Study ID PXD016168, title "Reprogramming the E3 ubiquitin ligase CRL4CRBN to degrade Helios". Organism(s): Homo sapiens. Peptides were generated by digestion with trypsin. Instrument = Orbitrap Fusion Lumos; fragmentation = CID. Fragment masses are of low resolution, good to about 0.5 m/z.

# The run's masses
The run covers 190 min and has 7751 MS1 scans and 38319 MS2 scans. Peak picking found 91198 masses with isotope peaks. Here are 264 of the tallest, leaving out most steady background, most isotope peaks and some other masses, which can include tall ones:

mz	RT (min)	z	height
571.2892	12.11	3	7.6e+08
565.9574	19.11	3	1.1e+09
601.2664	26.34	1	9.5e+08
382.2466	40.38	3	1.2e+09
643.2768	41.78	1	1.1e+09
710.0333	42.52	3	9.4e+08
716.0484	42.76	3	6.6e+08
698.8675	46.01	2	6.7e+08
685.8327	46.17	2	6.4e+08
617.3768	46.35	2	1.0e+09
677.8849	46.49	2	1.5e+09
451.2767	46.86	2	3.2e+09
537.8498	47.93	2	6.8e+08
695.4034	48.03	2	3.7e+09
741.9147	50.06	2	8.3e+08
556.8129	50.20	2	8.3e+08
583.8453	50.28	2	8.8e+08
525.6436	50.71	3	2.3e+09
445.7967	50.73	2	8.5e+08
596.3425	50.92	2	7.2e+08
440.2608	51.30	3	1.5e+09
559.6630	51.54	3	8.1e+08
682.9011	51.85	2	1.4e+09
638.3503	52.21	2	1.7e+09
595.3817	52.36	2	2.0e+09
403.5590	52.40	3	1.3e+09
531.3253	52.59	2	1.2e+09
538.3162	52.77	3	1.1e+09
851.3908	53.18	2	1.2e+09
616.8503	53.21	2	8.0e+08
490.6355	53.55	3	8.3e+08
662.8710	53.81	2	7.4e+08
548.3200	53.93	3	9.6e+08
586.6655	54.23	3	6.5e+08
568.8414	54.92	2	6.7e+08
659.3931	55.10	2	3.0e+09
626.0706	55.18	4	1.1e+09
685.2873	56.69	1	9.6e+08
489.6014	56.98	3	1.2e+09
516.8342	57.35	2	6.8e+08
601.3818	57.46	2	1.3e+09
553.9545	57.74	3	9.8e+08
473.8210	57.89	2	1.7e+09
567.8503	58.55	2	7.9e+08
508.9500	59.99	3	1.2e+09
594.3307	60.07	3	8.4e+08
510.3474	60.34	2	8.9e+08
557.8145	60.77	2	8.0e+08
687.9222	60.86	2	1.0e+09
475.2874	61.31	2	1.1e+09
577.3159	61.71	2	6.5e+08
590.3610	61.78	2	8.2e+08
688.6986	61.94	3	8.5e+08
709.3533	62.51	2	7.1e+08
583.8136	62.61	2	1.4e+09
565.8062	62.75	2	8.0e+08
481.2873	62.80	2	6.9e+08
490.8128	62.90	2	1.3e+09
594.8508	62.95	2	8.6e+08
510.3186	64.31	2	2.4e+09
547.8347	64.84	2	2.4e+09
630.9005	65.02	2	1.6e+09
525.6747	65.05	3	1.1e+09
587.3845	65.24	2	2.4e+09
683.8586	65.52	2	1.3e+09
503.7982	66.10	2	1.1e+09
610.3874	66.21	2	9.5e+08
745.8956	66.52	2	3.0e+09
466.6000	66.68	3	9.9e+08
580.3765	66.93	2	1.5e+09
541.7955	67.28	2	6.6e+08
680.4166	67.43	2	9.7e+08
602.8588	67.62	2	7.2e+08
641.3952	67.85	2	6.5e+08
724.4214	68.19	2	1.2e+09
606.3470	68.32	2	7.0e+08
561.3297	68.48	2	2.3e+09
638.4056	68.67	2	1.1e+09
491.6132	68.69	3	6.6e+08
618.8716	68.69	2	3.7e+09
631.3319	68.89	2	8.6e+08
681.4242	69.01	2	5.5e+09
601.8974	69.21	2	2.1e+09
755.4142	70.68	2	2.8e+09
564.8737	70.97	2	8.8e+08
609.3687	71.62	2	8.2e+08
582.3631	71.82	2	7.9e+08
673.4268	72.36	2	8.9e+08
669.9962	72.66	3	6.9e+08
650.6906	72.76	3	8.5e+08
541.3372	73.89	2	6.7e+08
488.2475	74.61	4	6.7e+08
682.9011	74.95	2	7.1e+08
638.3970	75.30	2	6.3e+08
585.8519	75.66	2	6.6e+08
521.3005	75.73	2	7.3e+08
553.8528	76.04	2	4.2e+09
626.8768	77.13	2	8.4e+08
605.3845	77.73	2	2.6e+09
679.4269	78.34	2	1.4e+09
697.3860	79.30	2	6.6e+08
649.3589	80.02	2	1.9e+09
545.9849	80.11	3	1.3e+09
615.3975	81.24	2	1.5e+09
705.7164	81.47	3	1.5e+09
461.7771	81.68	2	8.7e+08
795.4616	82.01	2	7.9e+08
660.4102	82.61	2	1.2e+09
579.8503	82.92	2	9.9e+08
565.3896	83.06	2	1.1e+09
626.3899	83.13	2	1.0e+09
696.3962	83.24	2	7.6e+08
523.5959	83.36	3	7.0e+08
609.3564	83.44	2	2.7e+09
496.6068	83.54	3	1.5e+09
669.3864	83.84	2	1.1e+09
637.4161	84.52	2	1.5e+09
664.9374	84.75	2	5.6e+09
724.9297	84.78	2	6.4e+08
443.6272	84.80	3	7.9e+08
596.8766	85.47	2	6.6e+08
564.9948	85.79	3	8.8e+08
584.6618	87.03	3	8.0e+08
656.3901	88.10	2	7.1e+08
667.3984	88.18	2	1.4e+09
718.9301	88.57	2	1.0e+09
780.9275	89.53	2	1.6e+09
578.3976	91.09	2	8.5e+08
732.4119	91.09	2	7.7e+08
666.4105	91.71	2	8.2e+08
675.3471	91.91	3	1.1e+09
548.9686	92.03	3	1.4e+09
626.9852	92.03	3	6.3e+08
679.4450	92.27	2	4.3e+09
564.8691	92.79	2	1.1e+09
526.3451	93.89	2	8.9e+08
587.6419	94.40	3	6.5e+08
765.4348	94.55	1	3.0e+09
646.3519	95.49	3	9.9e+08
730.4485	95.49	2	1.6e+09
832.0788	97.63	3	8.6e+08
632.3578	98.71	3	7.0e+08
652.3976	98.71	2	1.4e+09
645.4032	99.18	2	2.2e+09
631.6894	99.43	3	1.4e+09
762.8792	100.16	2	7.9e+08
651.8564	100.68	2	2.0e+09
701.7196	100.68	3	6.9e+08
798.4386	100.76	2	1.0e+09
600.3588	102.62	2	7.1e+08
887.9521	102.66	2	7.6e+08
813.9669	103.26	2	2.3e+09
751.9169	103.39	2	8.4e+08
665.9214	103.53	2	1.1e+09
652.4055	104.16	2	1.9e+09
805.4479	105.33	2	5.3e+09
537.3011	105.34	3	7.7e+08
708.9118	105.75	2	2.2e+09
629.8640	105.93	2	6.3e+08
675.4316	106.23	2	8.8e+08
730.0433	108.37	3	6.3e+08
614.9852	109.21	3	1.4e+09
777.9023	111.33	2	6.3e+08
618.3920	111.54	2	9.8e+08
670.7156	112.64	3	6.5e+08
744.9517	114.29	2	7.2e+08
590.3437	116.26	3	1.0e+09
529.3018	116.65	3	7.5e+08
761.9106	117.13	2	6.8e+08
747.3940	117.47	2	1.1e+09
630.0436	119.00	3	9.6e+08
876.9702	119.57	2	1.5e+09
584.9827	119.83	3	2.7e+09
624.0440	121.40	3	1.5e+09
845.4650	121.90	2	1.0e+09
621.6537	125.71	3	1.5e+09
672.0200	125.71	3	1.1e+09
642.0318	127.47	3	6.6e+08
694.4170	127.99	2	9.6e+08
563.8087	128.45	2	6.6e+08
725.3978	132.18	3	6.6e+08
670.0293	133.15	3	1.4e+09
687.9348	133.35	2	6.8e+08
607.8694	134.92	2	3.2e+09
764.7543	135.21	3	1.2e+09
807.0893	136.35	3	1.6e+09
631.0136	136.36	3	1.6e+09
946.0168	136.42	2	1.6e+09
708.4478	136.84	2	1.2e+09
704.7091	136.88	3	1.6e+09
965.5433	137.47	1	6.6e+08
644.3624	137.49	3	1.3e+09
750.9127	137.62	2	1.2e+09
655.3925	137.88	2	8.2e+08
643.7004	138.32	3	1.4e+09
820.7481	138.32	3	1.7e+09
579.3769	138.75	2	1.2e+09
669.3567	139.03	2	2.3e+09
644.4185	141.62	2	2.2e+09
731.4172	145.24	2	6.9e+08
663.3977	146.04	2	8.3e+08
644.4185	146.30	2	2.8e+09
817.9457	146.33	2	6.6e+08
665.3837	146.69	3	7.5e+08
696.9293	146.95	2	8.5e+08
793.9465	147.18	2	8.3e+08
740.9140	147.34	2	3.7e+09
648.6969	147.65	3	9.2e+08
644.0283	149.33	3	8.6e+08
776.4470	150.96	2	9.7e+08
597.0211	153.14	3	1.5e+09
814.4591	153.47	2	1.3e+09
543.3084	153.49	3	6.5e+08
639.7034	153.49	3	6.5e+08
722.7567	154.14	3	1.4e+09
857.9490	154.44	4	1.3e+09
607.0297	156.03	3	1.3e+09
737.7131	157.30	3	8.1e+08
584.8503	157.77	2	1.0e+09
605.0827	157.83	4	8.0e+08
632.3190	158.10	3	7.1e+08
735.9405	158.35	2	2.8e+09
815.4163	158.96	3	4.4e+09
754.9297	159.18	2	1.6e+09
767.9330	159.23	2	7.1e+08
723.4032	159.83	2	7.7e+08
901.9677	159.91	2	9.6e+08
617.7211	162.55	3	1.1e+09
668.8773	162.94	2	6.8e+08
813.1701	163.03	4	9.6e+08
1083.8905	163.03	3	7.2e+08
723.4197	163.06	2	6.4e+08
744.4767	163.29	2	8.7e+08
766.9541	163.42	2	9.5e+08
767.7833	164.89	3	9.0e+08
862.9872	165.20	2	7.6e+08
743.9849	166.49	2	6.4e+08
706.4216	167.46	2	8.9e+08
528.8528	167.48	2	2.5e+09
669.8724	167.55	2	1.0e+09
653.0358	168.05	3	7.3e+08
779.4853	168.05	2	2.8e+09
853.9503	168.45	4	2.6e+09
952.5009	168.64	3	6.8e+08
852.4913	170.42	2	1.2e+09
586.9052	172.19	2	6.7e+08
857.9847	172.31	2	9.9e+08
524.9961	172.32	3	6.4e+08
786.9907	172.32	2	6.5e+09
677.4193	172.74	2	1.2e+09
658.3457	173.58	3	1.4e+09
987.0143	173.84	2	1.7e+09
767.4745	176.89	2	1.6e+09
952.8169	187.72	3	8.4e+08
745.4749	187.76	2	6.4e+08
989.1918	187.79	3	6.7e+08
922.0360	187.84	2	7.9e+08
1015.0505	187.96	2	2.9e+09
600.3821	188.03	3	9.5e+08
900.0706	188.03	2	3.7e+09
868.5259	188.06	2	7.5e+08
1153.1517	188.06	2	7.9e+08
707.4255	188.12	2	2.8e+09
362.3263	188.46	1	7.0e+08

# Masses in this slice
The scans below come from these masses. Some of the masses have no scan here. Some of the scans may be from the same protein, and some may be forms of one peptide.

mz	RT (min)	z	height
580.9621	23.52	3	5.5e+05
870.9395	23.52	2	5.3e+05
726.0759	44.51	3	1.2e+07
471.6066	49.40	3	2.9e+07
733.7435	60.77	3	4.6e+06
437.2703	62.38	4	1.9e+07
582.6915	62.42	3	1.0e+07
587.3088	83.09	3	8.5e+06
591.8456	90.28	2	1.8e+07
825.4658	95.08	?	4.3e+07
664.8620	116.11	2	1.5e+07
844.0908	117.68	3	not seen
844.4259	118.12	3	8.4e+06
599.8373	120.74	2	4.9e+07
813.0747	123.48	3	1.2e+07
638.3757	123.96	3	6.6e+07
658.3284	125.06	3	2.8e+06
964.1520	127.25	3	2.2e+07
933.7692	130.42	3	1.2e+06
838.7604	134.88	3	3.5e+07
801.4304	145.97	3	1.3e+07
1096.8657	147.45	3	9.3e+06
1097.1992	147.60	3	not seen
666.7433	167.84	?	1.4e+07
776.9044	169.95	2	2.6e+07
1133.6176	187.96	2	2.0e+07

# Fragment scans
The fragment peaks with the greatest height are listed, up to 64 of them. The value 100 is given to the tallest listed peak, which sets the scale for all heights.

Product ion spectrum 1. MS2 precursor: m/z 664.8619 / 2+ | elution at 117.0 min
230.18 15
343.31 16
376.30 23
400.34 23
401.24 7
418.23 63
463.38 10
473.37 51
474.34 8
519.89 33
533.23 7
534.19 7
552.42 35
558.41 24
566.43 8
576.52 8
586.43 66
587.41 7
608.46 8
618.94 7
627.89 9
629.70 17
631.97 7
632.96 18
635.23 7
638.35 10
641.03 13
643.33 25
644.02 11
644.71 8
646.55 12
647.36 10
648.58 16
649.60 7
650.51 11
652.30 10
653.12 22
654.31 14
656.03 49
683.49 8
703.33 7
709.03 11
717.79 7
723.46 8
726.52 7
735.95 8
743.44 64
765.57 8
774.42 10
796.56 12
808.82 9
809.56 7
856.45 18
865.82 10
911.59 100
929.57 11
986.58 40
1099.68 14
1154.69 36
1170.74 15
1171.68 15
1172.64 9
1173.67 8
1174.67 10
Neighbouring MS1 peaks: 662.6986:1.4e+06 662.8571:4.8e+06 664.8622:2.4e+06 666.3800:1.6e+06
Proposed peptide: (tmt)-LGWPLDQDR [very strong]
Protein: PHD finger protein 20 (PHF20, Q9BVI0)
Matched peaks: 343.31 b1; 400.34 b2; 418.23 y3; 533.23 y4; 558.41 a3; 586.43 b3; 587.41 b3 13C; 656.03 prec-H2O^2; 683.49 b4; 726.52 y6-NH3; 743.44 y6; 796.56 b5; 911.59 b6; 929.57 y7; 986.58 y8; 1154.69 b8

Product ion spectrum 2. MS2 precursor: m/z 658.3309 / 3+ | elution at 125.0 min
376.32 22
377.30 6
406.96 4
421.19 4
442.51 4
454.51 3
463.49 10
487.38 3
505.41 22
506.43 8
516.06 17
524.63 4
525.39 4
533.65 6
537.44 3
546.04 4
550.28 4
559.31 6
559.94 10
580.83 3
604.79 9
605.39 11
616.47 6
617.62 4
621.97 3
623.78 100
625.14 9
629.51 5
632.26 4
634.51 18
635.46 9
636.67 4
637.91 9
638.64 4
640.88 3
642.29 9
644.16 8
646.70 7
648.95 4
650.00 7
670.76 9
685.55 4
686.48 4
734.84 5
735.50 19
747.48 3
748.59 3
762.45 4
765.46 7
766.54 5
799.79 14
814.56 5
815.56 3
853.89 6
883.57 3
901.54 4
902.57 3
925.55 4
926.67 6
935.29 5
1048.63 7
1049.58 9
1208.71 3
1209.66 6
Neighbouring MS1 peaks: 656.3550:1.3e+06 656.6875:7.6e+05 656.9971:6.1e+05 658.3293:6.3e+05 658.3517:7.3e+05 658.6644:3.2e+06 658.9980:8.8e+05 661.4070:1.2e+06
Proposed peptide: (tmt)-IDVQESFC(cam)MEEK(tmt) [very strong]
Protein: DNA-directed RNA polymerase I subunit RPA1 (POLR1A, O95602)
Matched peaks: 376.32 y1; 377.30 y1 13C; 463.49 y5^2; 487.38 y2-H2O; 505.41 y2; 506.43 y2 13C; 516.06 b7-H2O^2; 604.79 b8^2; 616.47 y3-H2O; 634.51 y3; 635.46 y3 13C; 670.76 b9^2; 685.55 b4; 747.48 y4-H2O; 765.46 y4; 799.79 b11^2; 814.56 b5; 815.56 b5 13C; 883.57 b6-H2O; 901.54 b6; 902.57 b6 13C; 925.55 y5; 1048.63 b7; 1208.71 b8

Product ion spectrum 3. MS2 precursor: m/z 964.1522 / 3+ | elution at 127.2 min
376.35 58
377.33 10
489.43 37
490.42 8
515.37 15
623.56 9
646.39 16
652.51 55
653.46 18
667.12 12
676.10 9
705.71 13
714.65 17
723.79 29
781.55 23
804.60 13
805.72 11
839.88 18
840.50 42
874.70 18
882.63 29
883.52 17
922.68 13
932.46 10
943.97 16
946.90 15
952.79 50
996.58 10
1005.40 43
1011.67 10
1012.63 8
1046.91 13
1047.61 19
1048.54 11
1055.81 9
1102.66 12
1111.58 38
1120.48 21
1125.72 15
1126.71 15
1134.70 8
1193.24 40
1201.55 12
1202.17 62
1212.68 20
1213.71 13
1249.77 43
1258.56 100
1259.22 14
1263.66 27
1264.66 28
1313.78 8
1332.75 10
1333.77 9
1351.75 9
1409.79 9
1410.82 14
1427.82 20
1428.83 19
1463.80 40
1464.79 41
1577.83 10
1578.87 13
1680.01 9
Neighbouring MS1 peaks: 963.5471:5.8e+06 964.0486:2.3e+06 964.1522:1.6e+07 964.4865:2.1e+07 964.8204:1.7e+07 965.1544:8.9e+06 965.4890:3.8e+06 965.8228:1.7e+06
Proposed peptide: (tmt)-VSVMGTDQSESINTSNETEYLK(tmt) [very strong]
Protein: CDK5 regulatory subunit-associated protein 2 (CDK5RAP2, Q96SN8)
Matched peaks: 376.35 y1; 377.33 y1 13C; 489.43 y2; 490.42 y2 13C; 515.37 b3; 646.39 b4; 652.51 y3; 653.46 y3 13C; 667.12 b11-H2O^2; 676.10 b11^2; 714.65 y10^2; 781.55 y4; 804.60 b6; 839.88 b14^2; 874.70 b15-H2O^2; 882.63 y5; 922.68 y14^2; 1005.40 b17^2; 1011.67 y6; 1047.61 b8; 1048.54 b8 13C; 1055.81 b18^2; 1125.72 y7; 1134.70 b9; 1201.55 b20^2; 1212.68 y8; 1213.71 y8 13C; 1258.56 b21^2; 1263.66 b10; 1313.78 y9; 1332.75 b11-H2O; 1333.77 b11-H2O 13C; 1409.79 y10-H2O; 1410.82 y10-NH3; 1427.82 y10; 1428.83 y10 13C; 1463.80 b12; 1464.79 b12 13C; 1577.83 b13; 1578.87 b13 13C

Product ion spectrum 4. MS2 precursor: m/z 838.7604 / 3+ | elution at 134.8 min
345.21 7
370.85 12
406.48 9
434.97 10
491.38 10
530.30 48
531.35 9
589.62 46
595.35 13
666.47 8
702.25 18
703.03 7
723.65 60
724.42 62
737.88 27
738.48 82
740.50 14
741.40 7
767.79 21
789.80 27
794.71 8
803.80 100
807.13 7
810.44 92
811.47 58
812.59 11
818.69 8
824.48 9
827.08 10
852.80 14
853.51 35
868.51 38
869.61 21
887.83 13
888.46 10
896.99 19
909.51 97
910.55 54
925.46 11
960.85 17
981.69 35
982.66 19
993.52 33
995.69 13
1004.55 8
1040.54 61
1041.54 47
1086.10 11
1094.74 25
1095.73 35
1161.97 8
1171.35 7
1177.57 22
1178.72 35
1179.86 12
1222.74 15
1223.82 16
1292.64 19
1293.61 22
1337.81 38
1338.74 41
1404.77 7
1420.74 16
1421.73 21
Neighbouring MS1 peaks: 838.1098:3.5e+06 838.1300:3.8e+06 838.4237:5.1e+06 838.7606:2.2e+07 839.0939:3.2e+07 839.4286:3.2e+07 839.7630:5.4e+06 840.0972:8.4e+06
Proposed peptide: (tmt)-DGQPLAGLIQDHMVSGASMTTR [very strong]
Protein: DNA-directed RNA polymerase I subunit RPA1 (POLR1A, O95602)
Matched peaks: 345.21 b1; 370.85 b5^2; 434.97 b7^2; 491.38 y4-NH3 or b8^2; 530.30 b3; 531.35 b3 13C; 589.62 y11^2; 595.35 y5; 666.47 y6; 724.42 y21^3; 737.88 b12^2; 740.50 b5; 741.40 b5 13C; 767.79 y14^2; 794.71 b13-H2O^2; 803.80 b13^2; 810.44 y8; 852.80 y16^2 or b14^2; 868.51 b7; 869.61 b7 13C; 909.51 y9; 910.55 y9 13C; 925.46 b16^2; 960.85 b17^2; 981.69 b8; 982.66 b8 13C; 1040.54 y10; 1041.54 y10 13C; 1094.74 b9; 1177.57 y11; 1222.74 b10; 1292.64 y12; 1337.81 b11; 1420.74 y13

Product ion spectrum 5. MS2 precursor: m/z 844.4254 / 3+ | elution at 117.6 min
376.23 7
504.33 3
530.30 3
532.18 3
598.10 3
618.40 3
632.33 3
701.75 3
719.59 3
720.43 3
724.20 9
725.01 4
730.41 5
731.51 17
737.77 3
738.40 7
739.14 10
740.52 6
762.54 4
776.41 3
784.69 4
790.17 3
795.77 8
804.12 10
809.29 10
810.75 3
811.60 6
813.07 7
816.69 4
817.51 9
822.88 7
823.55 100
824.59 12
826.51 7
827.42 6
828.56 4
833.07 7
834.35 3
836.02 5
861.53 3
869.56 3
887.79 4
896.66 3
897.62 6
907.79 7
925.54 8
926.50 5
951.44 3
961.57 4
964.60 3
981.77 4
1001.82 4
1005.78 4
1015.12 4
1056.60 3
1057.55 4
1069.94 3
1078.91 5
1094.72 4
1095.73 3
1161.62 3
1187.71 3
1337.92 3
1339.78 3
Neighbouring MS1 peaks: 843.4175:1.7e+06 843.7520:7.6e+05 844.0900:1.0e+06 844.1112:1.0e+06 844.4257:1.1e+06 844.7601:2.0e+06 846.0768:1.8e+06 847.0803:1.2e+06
Proposed peptide: (tmt)-DGQPLAGLIQDHMVSGASM(ox)TTR as its M+1 isotope [strong]
Protein: DNA-directed RNA polymerase I subunit RPA1 (POLR1A, O95602)
Matched peaks: 530.30 b3; 740.52 b5; 809.29 y8-NH3; 811.60 b6; 826.51 y8; 925.54 y9; 926.50 y9 13C; 964.60 b8-NH3; 981.77 b8; 1056.60 y10; 1094.72 b9; 1337.92 b11

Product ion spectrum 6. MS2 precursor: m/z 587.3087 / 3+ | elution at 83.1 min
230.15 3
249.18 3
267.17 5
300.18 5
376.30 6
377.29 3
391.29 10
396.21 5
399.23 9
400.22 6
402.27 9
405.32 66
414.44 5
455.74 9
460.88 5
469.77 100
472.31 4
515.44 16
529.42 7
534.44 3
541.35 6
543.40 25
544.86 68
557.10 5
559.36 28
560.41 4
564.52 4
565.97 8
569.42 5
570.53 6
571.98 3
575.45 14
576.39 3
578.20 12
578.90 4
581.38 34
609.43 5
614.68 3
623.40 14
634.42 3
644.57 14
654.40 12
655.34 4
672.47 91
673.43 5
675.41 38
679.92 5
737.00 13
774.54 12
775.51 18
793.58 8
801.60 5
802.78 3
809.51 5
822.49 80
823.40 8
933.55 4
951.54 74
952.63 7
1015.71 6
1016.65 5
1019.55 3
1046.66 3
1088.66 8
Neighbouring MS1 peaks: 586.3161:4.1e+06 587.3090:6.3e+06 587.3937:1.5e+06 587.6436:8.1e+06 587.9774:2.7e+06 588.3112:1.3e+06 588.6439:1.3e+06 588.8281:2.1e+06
Proposed peptide: (tmt)-NGASIHEFC(cam)INLR [very strong]
Protein: Cerebral cavernous malformations 2 protein (CCM2, Q9BSQ5)
Matched peaks: 402.27 y3; 405.32 b6^2; 469.77 b7^2; 472.31 b3; 515.44 y4; 541.35 b4-H2O; 543.40 b8^2; 544.86 y8^2; 559.36 b4; 560.41 b4 13C; 581.38 prec-H2O^3; 623.40 b9^2; 654.40 b5-H2O; 672.47 b5; 673.43 b5 13C; 675.41 y5; 679.92 b10^2; 737.00 b11^2; 793.58 b12^2; 809.51 b6; 822.49 y6; 823.40 y6 13C; 933.55 y7-H2O; 951.54 y7; 952.63 y7 13C; 1088.66 y8

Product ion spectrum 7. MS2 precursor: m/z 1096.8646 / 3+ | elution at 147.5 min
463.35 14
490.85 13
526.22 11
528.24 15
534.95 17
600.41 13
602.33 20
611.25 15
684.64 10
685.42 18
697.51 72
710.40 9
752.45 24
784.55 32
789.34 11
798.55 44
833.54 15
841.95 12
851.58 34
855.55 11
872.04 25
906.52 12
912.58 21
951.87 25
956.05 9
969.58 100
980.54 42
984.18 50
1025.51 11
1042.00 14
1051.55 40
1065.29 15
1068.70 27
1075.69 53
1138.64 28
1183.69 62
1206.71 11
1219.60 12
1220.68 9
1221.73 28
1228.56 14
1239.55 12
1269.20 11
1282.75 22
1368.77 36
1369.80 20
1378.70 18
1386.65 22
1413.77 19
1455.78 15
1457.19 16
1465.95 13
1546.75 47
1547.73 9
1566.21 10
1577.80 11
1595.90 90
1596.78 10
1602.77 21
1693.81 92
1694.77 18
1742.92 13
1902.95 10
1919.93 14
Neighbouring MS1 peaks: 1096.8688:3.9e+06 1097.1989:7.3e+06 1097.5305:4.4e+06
Proposed peptide: (tmt)-ETYEVEASTFC(cam)FPESVDVGGASPHSK(tmt) [very strong]
Protein: Cerebral cavernous malformations 2 protein (CCM2, Q9BSQ5)
Matched peaks: 463.35 y2; 490.85 b6^2; 534.95 y9^2; 600.41 y3; 685.42 y12^2; 697.51 y4; 752.45 b4; 784.55 y5; 798.55 y14^2; 833.54 b5-H2O; 851.58 b5; 855.55 y6; 872.04 y15^2; 912.58 y7; 969.58 y8; 980.54 b6; 1025.51 y17^2; 1051.55 b7; 1068.70 y9; 1138.64 b8; 1183.69 y10; 1219.60 y21^2; 1221.73 b9-H2O; 1239.55 b9; 1269.20 y22^2; 1282.75 y11; 1368.77 b10-H2O; 1369.80 y12; 1386.65 b10; 1413.77 b24^2; 1457.19 b25^2; 1465.95 y25^2; 1546.75 b11; 1547.73 b11 13C; 1595.90 y14; 1596.78 y14 13C; 1693.81 b12; 1694.77 b12 13C; 1742.92 y15; 1902.95 y16; 1919.93 b14

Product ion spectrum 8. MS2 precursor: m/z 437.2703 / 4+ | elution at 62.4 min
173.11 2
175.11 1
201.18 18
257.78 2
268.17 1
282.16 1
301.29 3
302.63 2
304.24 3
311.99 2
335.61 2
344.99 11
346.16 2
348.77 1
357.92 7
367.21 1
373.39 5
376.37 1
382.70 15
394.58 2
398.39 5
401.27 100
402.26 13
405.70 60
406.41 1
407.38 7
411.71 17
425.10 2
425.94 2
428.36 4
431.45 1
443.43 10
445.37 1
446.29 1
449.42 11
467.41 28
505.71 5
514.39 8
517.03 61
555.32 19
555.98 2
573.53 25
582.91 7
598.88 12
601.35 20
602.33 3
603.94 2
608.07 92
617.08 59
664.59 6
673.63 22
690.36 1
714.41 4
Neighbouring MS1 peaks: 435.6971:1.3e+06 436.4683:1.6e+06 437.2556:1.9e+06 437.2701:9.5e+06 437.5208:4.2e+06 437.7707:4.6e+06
Proposed peptide: (tmt)-RPLHTVVLSLPER [very strong]
Protein: Cerebral cavernous malformations 2 protein (CCM2, Q9BSQ5)
Matched peaks: 201.18 y3^2; 257.78 y4^2; 301.29 y5^2; 304.24 y2; 344.99 b7^3; 357.92 y6^2; 382.70 b8^3; 401.27 y3; 402.26 y3 13C; 407.38 y7^2; 411.71 b9^3; 449.42 b10^3; 467.41 b6^2; 514.39 y4; 517.03 b7^2; 573.53 b8^2; 601.35 y5; 602.33 y5 13C; 608.07 b9-H2O^2; 617.08 b9^2; 673.63 b10^2; 714.41 y6

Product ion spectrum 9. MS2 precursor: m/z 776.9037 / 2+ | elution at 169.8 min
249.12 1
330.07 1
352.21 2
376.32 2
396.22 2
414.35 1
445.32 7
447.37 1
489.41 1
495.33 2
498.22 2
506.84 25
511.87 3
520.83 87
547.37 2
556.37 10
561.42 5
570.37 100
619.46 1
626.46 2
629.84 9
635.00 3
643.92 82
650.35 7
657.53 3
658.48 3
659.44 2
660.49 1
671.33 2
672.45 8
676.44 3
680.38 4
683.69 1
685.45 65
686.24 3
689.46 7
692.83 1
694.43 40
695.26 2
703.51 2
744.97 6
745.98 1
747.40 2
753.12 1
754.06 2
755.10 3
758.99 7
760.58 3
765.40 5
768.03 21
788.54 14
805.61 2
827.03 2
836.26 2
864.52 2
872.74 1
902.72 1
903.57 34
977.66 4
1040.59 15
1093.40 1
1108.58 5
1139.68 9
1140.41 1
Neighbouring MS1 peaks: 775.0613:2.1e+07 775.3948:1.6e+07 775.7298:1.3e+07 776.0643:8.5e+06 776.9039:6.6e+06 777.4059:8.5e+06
Proposed peptide: (tmt)-SQPFVDHVFTF [very strong]
Protein: Ribosome biogenesis protein BRX1 homolog (BRIX1, Q8TDN6)
Matched peaks: 445.32 b2; 520.83 b7^2; 570.37 b8^2; 643.92 b9^2; 650.35 y5; 671.33 b4-H2O; 672.45 b4-NH3; 685.45 b10-H2O^2; 689.46 b4; 694.43 b10^2; 760.58 a5; 765.40 y6; 768.03 prec-H2O^2; 788.54 b5; 903.57 b6; 1040.59 b7; 1108.58 y9; 1139.68 b8

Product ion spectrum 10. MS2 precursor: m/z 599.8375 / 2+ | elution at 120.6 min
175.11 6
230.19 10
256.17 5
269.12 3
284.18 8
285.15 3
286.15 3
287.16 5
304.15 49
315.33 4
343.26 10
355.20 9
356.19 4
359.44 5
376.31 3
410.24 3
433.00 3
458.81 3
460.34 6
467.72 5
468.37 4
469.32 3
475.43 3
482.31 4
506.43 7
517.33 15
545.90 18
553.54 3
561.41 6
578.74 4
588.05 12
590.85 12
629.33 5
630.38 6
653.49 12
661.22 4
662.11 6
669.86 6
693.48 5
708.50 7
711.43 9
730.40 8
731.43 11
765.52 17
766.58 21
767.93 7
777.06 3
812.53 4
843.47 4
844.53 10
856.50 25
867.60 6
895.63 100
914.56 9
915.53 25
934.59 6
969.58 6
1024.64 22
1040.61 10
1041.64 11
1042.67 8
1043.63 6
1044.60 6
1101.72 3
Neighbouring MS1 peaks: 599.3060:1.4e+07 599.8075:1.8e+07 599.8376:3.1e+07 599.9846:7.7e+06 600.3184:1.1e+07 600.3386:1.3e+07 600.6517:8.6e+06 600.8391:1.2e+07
Proposed peptide: (tmt)-IYFLEER [very strong]
Protein: CDK5 regulatory subunit-associated protein 2 (CDK5RAP2, Q96SN8) (or a close relative)
Matched peaks: 175.11 y1; 287.16 y2-NH3; 304.15 y2; 315.33 a1; 343.26 b1; 506.43 b2; 590.85 prec-H2O^2; 653.49 b3; 693.48 y5; 766.58 b4; 856.50 y6; 867.60 a5; 895.63 b5; 1024.64 b6

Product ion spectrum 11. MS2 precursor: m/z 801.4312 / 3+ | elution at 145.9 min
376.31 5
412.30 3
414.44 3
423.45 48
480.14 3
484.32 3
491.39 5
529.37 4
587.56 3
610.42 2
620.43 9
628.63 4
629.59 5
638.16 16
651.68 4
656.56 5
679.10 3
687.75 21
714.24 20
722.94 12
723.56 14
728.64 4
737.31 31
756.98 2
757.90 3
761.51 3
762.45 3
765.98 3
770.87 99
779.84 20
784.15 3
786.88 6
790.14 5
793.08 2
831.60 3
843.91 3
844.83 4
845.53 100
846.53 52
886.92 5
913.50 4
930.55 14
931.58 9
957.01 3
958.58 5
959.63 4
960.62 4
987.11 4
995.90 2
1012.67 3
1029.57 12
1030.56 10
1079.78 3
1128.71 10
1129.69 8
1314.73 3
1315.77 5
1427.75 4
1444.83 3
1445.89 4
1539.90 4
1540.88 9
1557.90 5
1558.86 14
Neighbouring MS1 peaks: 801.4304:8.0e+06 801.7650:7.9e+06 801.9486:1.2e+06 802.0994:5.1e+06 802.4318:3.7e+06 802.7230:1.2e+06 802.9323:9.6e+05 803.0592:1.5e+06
Proposed peptide: INNAAFEAVVVTNTIPQEDK(tmt) [very strong]
Protein: Ribose-phosphate pyrophosphokinase 2 (PRPS2, P11908)
Matched peaks: 376.31 y1; 423.45 y5^2; 484.32 b5; 491.39 y2; 587.56 y8^2; 620.43 y3; 638.16 y9^2; 687.75 y10^2; 714.24 b14-H2O^2; 722.94 b14^2; 737.31 y11^2; 770.87 b15-H2O^2; 779.84 b15^2; 831.60 b8; 845.53 y5; 846.53 y5 13C; 913.50 b9-NH3; 930.55 b9; 931.58 b9 13C; 958.58 y6; 959.63 y6 13C; 1029.57 b10; 1030.56 b10 13C; 1128.71 b11; 1129.69 b11 13C; 1427.75 b14-NH3; 1444.83 b14; 1445.89 b14 13C; 1539.90 b15-H2O; 1540.88 b15-NH3; 1557.90 b15

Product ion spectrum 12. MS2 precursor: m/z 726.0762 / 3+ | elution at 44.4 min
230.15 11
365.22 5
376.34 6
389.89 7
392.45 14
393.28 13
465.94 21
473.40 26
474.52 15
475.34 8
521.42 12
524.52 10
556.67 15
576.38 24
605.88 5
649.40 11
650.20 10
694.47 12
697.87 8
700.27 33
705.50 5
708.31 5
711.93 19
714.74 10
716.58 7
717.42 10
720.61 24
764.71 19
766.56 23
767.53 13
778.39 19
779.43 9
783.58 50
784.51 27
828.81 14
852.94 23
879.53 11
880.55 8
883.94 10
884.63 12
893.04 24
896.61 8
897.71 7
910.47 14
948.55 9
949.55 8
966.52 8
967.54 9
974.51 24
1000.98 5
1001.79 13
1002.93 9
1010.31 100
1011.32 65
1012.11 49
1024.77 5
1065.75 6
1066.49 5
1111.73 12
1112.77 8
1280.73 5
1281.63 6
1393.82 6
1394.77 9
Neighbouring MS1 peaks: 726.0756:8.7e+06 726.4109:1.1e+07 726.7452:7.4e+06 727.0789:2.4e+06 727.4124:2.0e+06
Proposed peptide: (tmt)-YQQETSVSQLPGRPK(tmt) [very strong]
Protein: Protein TANC2 (TANC2, Q9HCD6)
Matched peaks: 365.22 a1; 376.34 y1; 389.89 b4^2; 392.45 y5^2; 473.40 y2; 521.42 b2; 524.52 b7-H2O^2; 556.67 y8^2; 605.88 y9^2; 649.40 b3 or y10^2; 700.27 y11^2; 764.71 y12^2; 766.56 y5-NH3; 767.53 y5-NH3 13C; 778.39 b4; 779.43 b4 13C; 783.58 y5; 784.51 y5 13C; 828.81 y13^2; 852.94 b13^2; 879.53 b5; 880.55 b5 13C; 896.61 y6; 948.55 b6-H2O; 966.52 b6; 1024.77 y7; 1065.75 b7; 1111.73 y8; 1112.77 y8 13C; 1280.73 b9; 1393.82 b10

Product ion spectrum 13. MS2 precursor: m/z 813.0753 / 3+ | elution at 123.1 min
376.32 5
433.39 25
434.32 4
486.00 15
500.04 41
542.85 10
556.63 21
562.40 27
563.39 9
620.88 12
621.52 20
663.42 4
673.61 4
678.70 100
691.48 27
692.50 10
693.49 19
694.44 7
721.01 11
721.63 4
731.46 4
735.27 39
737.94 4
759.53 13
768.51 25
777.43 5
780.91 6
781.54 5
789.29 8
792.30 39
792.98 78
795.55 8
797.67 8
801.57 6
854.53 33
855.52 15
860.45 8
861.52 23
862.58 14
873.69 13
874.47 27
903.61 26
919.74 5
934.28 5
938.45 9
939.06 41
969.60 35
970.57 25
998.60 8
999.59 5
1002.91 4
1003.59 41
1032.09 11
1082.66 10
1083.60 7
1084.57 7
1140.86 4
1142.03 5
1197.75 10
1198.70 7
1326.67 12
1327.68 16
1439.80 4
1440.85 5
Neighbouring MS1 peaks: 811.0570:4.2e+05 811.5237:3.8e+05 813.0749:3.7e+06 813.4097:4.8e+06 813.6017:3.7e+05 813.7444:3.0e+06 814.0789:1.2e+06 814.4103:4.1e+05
Proposed peptide: (tmt)-NWYPAHIEDIDYEEGK(tmt) [very strong]
Protein: PHD finger protein 20 (PHF20, Q9BVI0)
Matched peaks: 376.32 y1; 433.39 y2; 434.32 y2 13C; 500.04 b6^2; 556.63 b7^2; 562.40 y3; 563.39 y3 13C; 620.88 b8^2; 678.70 b9^2; 691.48 y4; 692.50 y4 13C; 693.49 b3; 694.44 b3 13C; 735.27 b10^2; 789.29 y11^2; 792.30 b11^2; 854.53 y5; 855.52 y5 13C; 861.52 b5; 862.58 b5 13C; 938.45 b13^2; 969.60 y6; 970.57 y6 13C; 998.60 b6; 999.59 b6 13C; 1002.91 b14^2; 1082.66 y7; 1083.60 y7 13C; 1197.75 y8; 1198.70 y8 13C; 1326.67 y9; 1439.80 y10

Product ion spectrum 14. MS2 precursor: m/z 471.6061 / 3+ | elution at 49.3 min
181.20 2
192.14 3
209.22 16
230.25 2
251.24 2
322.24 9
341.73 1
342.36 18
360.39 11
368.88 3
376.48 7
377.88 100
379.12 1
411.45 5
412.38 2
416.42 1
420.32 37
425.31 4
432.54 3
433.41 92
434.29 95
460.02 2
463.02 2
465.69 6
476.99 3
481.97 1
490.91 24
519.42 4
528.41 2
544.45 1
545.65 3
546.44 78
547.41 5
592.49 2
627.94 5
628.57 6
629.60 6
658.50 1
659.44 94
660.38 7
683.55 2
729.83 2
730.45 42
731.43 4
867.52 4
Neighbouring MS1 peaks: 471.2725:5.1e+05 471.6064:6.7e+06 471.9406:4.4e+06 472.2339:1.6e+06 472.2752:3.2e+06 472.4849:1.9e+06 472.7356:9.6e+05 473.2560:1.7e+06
Proposed peptide: (tmt)-WQDAHLGK(tmt) [very strong]
Protein: DNA-directed RNA polymerase I subunit RPA1 (POLR1A, O95602)
Matched peaks: 342.36 y4^2; 376.48 y1; 377.88 y5^2; 425.31 b5-H2O^2; 433.41 y2; 434.29 b5^2; 519.42 b7^2; 546.44 y3; 547.41 y3 13C; 659.44 b3; 660.38 b3 13C; 683.55 y4; 730.45 b4; 731.43 b4 13C; 867.52 b5

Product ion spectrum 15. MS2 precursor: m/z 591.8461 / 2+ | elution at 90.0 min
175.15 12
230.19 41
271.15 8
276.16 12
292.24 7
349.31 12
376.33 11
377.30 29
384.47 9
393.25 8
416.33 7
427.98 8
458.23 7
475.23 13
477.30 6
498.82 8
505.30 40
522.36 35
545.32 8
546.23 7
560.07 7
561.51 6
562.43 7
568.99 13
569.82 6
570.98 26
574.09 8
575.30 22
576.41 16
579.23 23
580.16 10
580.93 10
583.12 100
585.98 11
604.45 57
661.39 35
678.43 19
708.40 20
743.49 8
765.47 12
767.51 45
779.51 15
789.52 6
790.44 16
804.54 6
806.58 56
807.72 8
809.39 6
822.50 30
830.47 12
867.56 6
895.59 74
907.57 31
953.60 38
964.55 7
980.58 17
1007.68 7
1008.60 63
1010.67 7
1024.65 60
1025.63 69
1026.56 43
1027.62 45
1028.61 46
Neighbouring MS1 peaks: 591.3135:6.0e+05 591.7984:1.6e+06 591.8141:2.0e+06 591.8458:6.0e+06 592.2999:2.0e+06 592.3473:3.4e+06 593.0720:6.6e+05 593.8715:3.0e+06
Proposed peptide: (tmt)-FQVYQLR [very strong]
Protein: DNA-directed RNA polymerase I subunit RPA1 (POLR1A, O95602)
Matched peaks: 175.15 y1; 271.15 y2-NH3; 349.31 a1; 377.30 b1; 416.33 y3; 477.30 a2; 505.30 b2; 562.43 y4-NH3; 583.12 prec-H2O^2; 604.45 b3; 678.43 y5; 767.51 b4; 789.52 y6-NH3; 806.58 y6; 807.72 y6 13C; 867.56 a5; 895.59 b5; 1008.60 b6

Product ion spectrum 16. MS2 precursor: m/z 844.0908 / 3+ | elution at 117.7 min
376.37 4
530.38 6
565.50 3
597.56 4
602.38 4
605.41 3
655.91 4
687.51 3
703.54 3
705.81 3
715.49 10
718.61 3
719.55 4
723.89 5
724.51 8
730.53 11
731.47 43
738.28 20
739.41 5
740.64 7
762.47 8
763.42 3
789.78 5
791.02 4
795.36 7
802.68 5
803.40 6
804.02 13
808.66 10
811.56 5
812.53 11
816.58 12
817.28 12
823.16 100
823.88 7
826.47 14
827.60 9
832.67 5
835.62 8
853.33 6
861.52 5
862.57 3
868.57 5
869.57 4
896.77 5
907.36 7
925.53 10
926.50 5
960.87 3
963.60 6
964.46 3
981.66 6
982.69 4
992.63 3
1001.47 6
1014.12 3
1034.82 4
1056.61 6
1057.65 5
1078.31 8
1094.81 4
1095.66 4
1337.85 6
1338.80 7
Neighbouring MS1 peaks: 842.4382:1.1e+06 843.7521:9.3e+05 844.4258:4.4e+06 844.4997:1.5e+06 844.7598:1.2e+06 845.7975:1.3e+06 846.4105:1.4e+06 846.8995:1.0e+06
Against scan 4, this peptide measures about 15.99 Da heavier. Recurring here: scan 4's b3, b5, b7, b8, b9, b11 and b12^2. Moved by the same mass: that scan's y8 to 826.47, y9 to 925.53.
Proposed peptide: (tmt)-DGQPLAGLIQDHMVSGASM(ox)TTR [very strong]
Protein: DNA-directed RNA polymerase I subunit RPA1 (POLR1A, O95602)
Matched peaks: 530.38 b3; 738.28 b12^2; 740.64 b5; 811.56 b6; 823.16 y15-H2O^2; 826.47 y8; 827.60 y8 13C; 868.57 b7; 925.53 y9; 926.50 y9 13C; 963.60 b8-H2O; 964.46 b8-H2O 13C; 981.66 b8; 982.69 b8 13C; 1094.81 b9; 1337.85 b11

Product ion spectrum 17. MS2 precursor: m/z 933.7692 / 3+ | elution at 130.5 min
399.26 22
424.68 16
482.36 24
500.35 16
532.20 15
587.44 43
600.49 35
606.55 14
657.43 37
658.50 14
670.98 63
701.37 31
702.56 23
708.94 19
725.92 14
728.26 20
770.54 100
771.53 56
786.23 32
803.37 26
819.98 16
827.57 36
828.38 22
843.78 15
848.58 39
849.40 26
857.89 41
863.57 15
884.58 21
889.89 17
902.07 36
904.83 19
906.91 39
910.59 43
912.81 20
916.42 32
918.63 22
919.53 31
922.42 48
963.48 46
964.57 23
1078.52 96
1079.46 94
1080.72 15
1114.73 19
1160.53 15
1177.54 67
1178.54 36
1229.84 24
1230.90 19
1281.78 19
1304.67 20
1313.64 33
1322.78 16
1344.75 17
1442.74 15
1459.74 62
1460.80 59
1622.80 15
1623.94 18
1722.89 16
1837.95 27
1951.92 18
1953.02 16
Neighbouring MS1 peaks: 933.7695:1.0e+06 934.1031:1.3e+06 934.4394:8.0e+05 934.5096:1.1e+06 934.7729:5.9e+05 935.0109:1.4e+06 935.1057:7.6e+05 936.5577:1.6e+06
Proposed peptide: (tmt)-IGSLGLGTGEDDDYVDDFNSTSHR [very strong]
Protein: Centrosomal protein 43 (CEP43, O95684)
Matched peaks: 399.26 y3; 424.68 y7^2; 482.36 y8^2 or y4-H2O; 500.35 y4; 587.44 y5; 600.49 b4; 657.43 b5; 658.50 b5 13C; 670.98 y11^2; 701.37 y6; 770.54 b6; 771.53 b6 13C; 786.23 y13^2; 819.98 y23^3; 827.57 b7; 828.38 b7 13C; 843.78 y14^2; 848.58 y7; 849.40 y7 13C; 963.48 y8; 964.57 y8 13C; 1078.52 y9; 1114.73 b10; 1160.53 y10-NH3; 1177.54 y10; 1178.54 y10 13C; 1229.84 b11; 1230.90 b11 13C; 1344.75 b12; 1459.74 b13; 1460.80 b13 13C; 1622.80 b14; 1623.94 b14 13C; 1951.92 b17; 1953.02 b17 13C

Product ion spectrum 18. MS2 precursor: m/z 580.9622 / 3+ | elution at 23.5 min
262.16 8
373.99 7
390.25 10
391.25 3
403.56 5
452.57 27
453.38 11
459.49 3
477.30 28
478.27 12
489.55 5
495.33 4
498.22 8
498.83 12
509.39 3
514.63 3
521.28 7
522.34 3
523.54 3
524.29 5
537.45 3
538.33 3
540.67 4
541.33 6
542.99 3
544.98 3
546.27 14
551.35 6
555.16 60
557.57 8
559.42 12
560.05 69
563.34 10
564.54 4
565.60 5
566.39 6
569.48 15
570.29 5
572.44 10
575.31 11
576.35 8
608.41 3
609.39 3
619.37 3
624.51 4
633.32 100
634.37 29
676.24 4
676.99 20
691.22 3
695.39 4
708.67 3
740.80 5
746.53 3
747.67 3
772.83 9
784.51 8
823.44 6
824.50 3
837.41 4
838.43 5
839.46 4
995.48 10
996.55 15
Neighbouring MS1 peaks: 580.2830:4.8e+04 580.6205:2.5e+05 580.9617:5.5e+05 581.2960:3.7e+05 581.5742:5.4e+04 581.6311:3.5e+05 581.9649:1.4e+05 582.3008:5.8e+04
Proposed peptide: (tmt)-YQSSQGDIGVSQSR [very strong]
Protein: Protein TANC2 (TANC2, Q9HCD6)
Matched peaks: 262.16 y2; 390.25 y3; 391.25 y3 13C; 477.30 y4; 478.27 y4 13C; 498.22 b7^2; 521.28 b2; 522.34 b2 13C; 555.16 b8^2; 575.31 prec-H2O^3; 608.41 b3; 633.32 y6; 634.37 y6 13C; 695.39 b4; 746.53 y7; 823.44 b5; 824.50 b5 13C; 995.48 b7

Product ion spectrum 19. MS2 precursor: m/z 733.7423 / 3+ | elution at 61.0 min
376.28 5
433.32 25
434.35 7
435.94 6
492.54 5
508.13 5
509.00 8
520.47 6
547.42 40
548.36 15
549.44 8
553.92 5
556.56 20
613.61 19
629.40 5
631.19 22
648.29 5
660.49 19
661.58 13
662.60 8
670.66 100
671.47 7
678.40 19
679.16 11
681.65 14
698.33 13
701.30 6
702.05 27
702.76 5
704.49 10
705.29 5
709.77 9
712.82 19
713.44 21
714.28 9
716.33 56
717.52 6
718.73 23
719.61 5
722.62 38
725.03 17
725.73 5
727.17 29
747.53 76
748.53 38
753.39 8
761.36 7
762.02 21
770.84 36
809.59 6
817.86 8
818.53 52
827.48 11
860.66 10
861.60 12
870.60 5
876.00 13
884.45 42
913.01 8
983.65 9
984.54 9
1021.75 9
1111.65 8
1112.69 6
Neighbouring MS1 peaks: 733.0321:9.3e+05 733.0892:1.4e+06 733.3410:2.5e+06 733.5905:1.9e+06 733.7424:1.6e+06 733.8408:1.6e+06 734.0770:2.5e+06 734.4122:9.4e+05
Proposed peptide: (tmt)-IHSSSEIQNNISLNGK(tmt) [very strong]
Protein: Protein TANC2 (TANC2, Q9HCD6)
Matched peaks: 376.28 y1; 433.32 y2; 434.35 y2 13C; 435.94 b6^2; 492.54 b7^2; 547.42 y3; 548.36 y3 13C; 556.56 b8^2; 613.61 b9^2; 660.49 y4; 670.66 b10^2; 713.44 a5; 727.17 b11^2; 747.53 y5; 748.53 y5 13C; 770.84 b12^2; 860.66 y6 or y14^2; 870.60 b6; 884.45 b14^2; 983.65 b7; 1111.65 b8; 1112.69 b8 13C

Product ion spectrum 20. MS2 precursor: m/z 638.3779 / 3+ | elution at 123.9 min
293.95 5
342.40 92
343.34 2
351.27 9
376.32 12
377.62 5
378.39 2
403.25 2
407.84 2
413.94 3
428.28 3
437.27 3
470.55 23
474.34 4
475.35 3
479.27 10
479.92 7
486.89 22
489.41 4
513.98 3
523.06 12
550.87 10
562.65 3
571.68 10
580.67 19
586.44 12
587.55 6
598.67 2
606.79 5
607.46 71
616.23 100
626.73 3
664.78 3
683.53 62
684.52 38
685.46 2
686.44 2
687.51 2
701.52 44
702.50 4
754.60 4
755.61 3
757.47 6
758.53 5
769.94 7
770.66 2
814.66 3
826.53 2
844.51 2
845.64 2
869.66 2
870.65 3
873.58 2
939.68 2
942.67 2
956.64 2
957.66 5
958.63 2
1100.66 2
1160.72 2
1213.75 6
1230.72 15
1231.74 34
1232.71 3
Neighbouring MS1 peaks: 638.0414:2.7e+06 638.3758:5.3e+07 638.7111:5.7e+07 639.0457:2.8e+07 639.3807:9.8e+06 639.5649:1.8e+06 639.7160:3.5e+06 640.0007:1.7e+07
Proposed peptide: (tmt)-QAGSLASLSDAPPLK(tmt) [very strong]
Protein: Centrosomal protein 43 (CEP43, O95684)
Matched peaks: 293.95 y3^2; 342.40 y4^2; 376.32 y1; 470.55 b8-H2O^2 or y7-NH3^2; 479.27 b8^2 or y7^2; 489.41 y2; 513.98 b9-H2O^2; 523.06 b9^2; 571.68 b10-H2O^2; 580.67 b10^2; 586.44 y3; 587.55 y3 13C; 616.23 b11^2; 683.53 y4; 686.44 b5; 754.60 y5; 757.47 b6; 844.51 b7; 869.66 y6; 956.64 y7; 957.66 b8; 958.63 b8 13C; 1230.72 b11

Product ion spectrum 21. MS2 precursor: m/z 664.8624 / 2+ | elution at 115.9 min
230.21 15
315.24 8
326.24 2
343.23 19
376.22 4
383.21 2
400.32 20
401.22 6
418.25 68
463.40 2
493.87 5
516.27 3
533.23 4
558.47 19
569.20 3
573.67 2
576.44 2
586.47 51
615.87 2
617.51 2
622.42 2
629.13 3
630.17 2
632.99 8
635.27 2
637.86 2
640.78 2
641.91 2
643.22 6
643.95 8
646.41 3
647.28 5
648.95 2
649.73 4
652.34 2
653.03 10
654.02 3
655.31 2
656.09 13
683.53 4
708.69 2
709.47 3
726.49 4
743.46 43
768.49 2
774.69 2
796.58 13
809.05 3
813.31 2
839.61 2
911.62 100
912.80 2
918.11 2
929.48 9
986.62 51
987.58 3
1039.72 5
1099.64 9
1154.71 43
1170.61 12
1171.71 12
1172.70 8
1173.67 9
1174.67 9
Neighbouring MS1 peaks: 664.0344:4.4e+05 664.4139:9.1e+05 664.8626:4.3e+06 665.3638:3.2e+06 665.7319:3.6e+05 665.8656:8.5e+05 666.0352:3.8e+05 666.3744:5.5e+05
The same precursor as scan 1. The peaks in common include scan 1's b5, b6, b8, y3, y4, y6, y7 and y8.
Proposed peptide: (tmt)-LGWPLDQDR [very strong]
Protein: PHD finger protein 20 (PHF20, Q9BVI0)
Matched peaks: 343.23 b1; 400.32 b2; 418.25 y3; 493.87 y8^2; 516.27 y4-NH3; 533.23 y4; 558.47 a3; 586.47 b3; 646.41 y5; 656.09 prec-H2O^2; 683.53 b4; 726.49 y6-NH3; 743.46 y6; 796.58 b5; 911.62 b6; 912.80 b6 13C; 929.48 y7; 986.62 y8; 987.58 y8 13C; 1039.72 b7; 1154.71 b8

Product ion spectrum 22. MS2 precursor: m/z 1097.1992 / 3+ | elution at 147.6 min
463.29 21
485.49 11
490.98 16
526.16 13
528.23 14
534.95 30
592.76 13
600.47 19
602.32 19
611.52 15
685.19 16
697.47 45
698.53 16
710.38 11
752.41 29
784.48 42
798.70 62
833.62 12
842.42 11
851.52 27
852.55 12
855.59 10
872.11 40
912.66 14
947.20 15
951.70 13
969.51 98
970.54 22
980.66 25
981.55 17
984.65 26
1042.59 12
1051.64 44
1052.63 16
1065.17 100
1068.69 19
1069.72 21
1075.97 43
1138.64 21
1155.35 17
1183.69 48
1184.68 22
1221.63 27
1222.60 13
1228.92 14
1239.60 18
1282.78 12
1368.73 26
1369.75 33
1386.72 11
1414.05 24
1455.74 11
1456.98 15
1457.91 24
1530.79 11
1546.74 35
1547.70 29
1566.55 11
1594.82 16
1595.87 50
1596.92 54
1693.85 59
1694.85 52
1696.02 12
Proposed peptide: (tmt)-ETYEVEASTFC(cam)FPESVDVGGASPHSK(tmt) as its M+1 isotope [very strong]
Protein: Cerebral cavernous malformations 2 protein (CCM2, Q9BSQ5)
Matched peaks: 463.29 y2; 485.49 y8^2; 490.98 b6^2; 534.95 y9^2; 600.47 y3; 697.47 y4; 698.53 y4 13C; 752.41 b4; 784.48 y5; 798.70 y14^2; 851.52 b5; 852.55 b5 13C; 855.59 y6; 872.11 y15^2; 912.66 y7; 969.51 y8; 970.54 y8 13C; 980.66 b6; 981.55 b6 13C; 1051.64 b7; 1052.63 b7 13C; 1068.69 y9; 1075.97 y18^2; 1138.64 b8; 1155.35 y20^2; 1183.69 y10; 1184.68 y10 13C; 1221.63 b9-H2O; 1222.60 b9-H2O 13C; 1239.60 b9; 1282.78 y11; 1368.73 b10-H2O; 1369.75 y12; 1386.72 b10; 1414.05 b24^2; 1546.74 b11; 1547.70 b11 13C; 1595.87 y14; 1596.92 y14 13C; 1693.85 b12; 1694.85 b12 13C

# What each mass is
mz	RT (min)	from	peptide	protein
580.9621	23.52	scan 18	(tmt)-YQSSQGDIGVSQSR	TANC2
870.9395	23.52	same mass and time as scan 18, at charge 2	(tmt)-YQSSQGDIGVSQSR	TANC2
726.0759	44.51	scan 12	(tmt)-YQQETSVSQLPGRPK(tmt)	TANC2
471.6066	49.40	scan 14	(tmt)-WQDAHLGK(tmt)	POLR1A
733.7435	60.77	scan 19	(tmt)-IHSSSEIQNNISLNGK(tmt)	TANC2
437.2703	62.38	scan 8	(tmt)-RPLHTVVLSLPER	CCM2
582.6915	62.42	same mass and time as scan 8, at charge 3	(tmt)-RPLHTVVLSLPER	CCM2
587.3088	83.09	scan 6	(tmt)-NGASIHEFC(cam)INLR	CCM2
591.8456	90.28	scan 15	(tmt)-FQVYQLR	POLR1A
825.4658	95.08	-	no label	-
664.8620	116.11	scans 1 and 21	(tmt)-LGWPLDQDR	PHF20
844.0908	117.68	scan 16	(tmt)-DGQPLAGLIQDHMVSGASM(ox)TTR	POLR1A
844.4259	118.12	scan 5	(tmt)-DGQPLAGLIQDHMVSGASM(ox)TTR as its M+1 isotope	POLR1A
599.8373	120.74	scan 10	(tmt)-IYFLEER	CDK5RAP2 (or a close relative)
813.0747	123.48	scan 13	(tmt)-NWYPAHIEDIDYEEGK(tmt)	PHF20
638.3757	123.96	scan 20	(tmt)-QAGSLASLSDAPPLK(tmt)	CEP43
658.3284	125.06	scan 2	(tmt)-IDVQESFC(cam)MEEK(tmt)	POLR1A
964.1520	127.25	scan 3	(tmt)-VSVMGTDQSESINTSNETEYLK(tmt)	CDK5RAP2
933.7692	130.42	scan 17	(tmt)-IGSLGLGTGEDDDYVDDFNSTSHR	CEP43
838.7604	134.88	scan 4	(tmt)-DGQPLAGLIQDHMVSGASMTTR	POLR1A
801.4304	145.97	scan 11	INNAAFEAVVVTNTIPQEDK(tmt)	PRPS2
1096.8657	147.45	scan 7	(tmt)-ETYEVEASTFC(cam)FPESVDVGGASPHSK(tmt)	CCM2
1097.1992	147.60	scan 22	(tmt)-ETYEVEASTFC(cam)FPESVDVGGASPHSK(tmt) as its M+1 isotope	CCM2
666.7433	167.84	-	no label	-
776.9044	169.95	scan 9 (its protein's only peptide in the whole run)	(tmt)-SQPFVDHVFTF	BRIX1 (rests on one peptide)
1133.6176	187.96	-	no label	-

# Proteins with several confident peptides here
- Scans 1, 13 and 21: 2 peptides of PHD finger protein 20 (PHF20, Q9BVI0). These scans cover residues 27-42 and 883-891 of its 1012 residues.
- Scans 2, 4, 5, 14, 15 and 16: 4 peptides of DNA-directed RNA polymerase I subunit RPA1 (POLR1A, O95602). These scans cover residues 623-644, 846-853, 1297-1308 and 1312-1318 of its 1720 residues.
- Scans 3 and 10: 2 peptides of CDK5 regulatory subunit-associated protein 2 (CDK5RAP2, Q96SN8). These scans cover residues 81-87 and 1092-1113 of its 1893 residues. 1 of the peptides could also come from a close relative.
- Scans 6, 7, 8 and 22: 3 peptides of Cerebral cavernous malformations 2 protein (CCM2, Q9BSQ5). These scans cover residues 40-52, 259-284 and 327-339 of its 444 residues.
- Scans 12, 18 and 19: 3 peptides of Protein TANC2 (TANC2, Q9HCD6). These scans cover residues 618-633, 1564-1578 and 1644-1657 of its 1990 residues.
- Scans 17 and 20: 2 peptides of Centrosomal protein 43 (CEP43, O95684). These scans cover residues 276-290 and 324-347 of its 399 residues.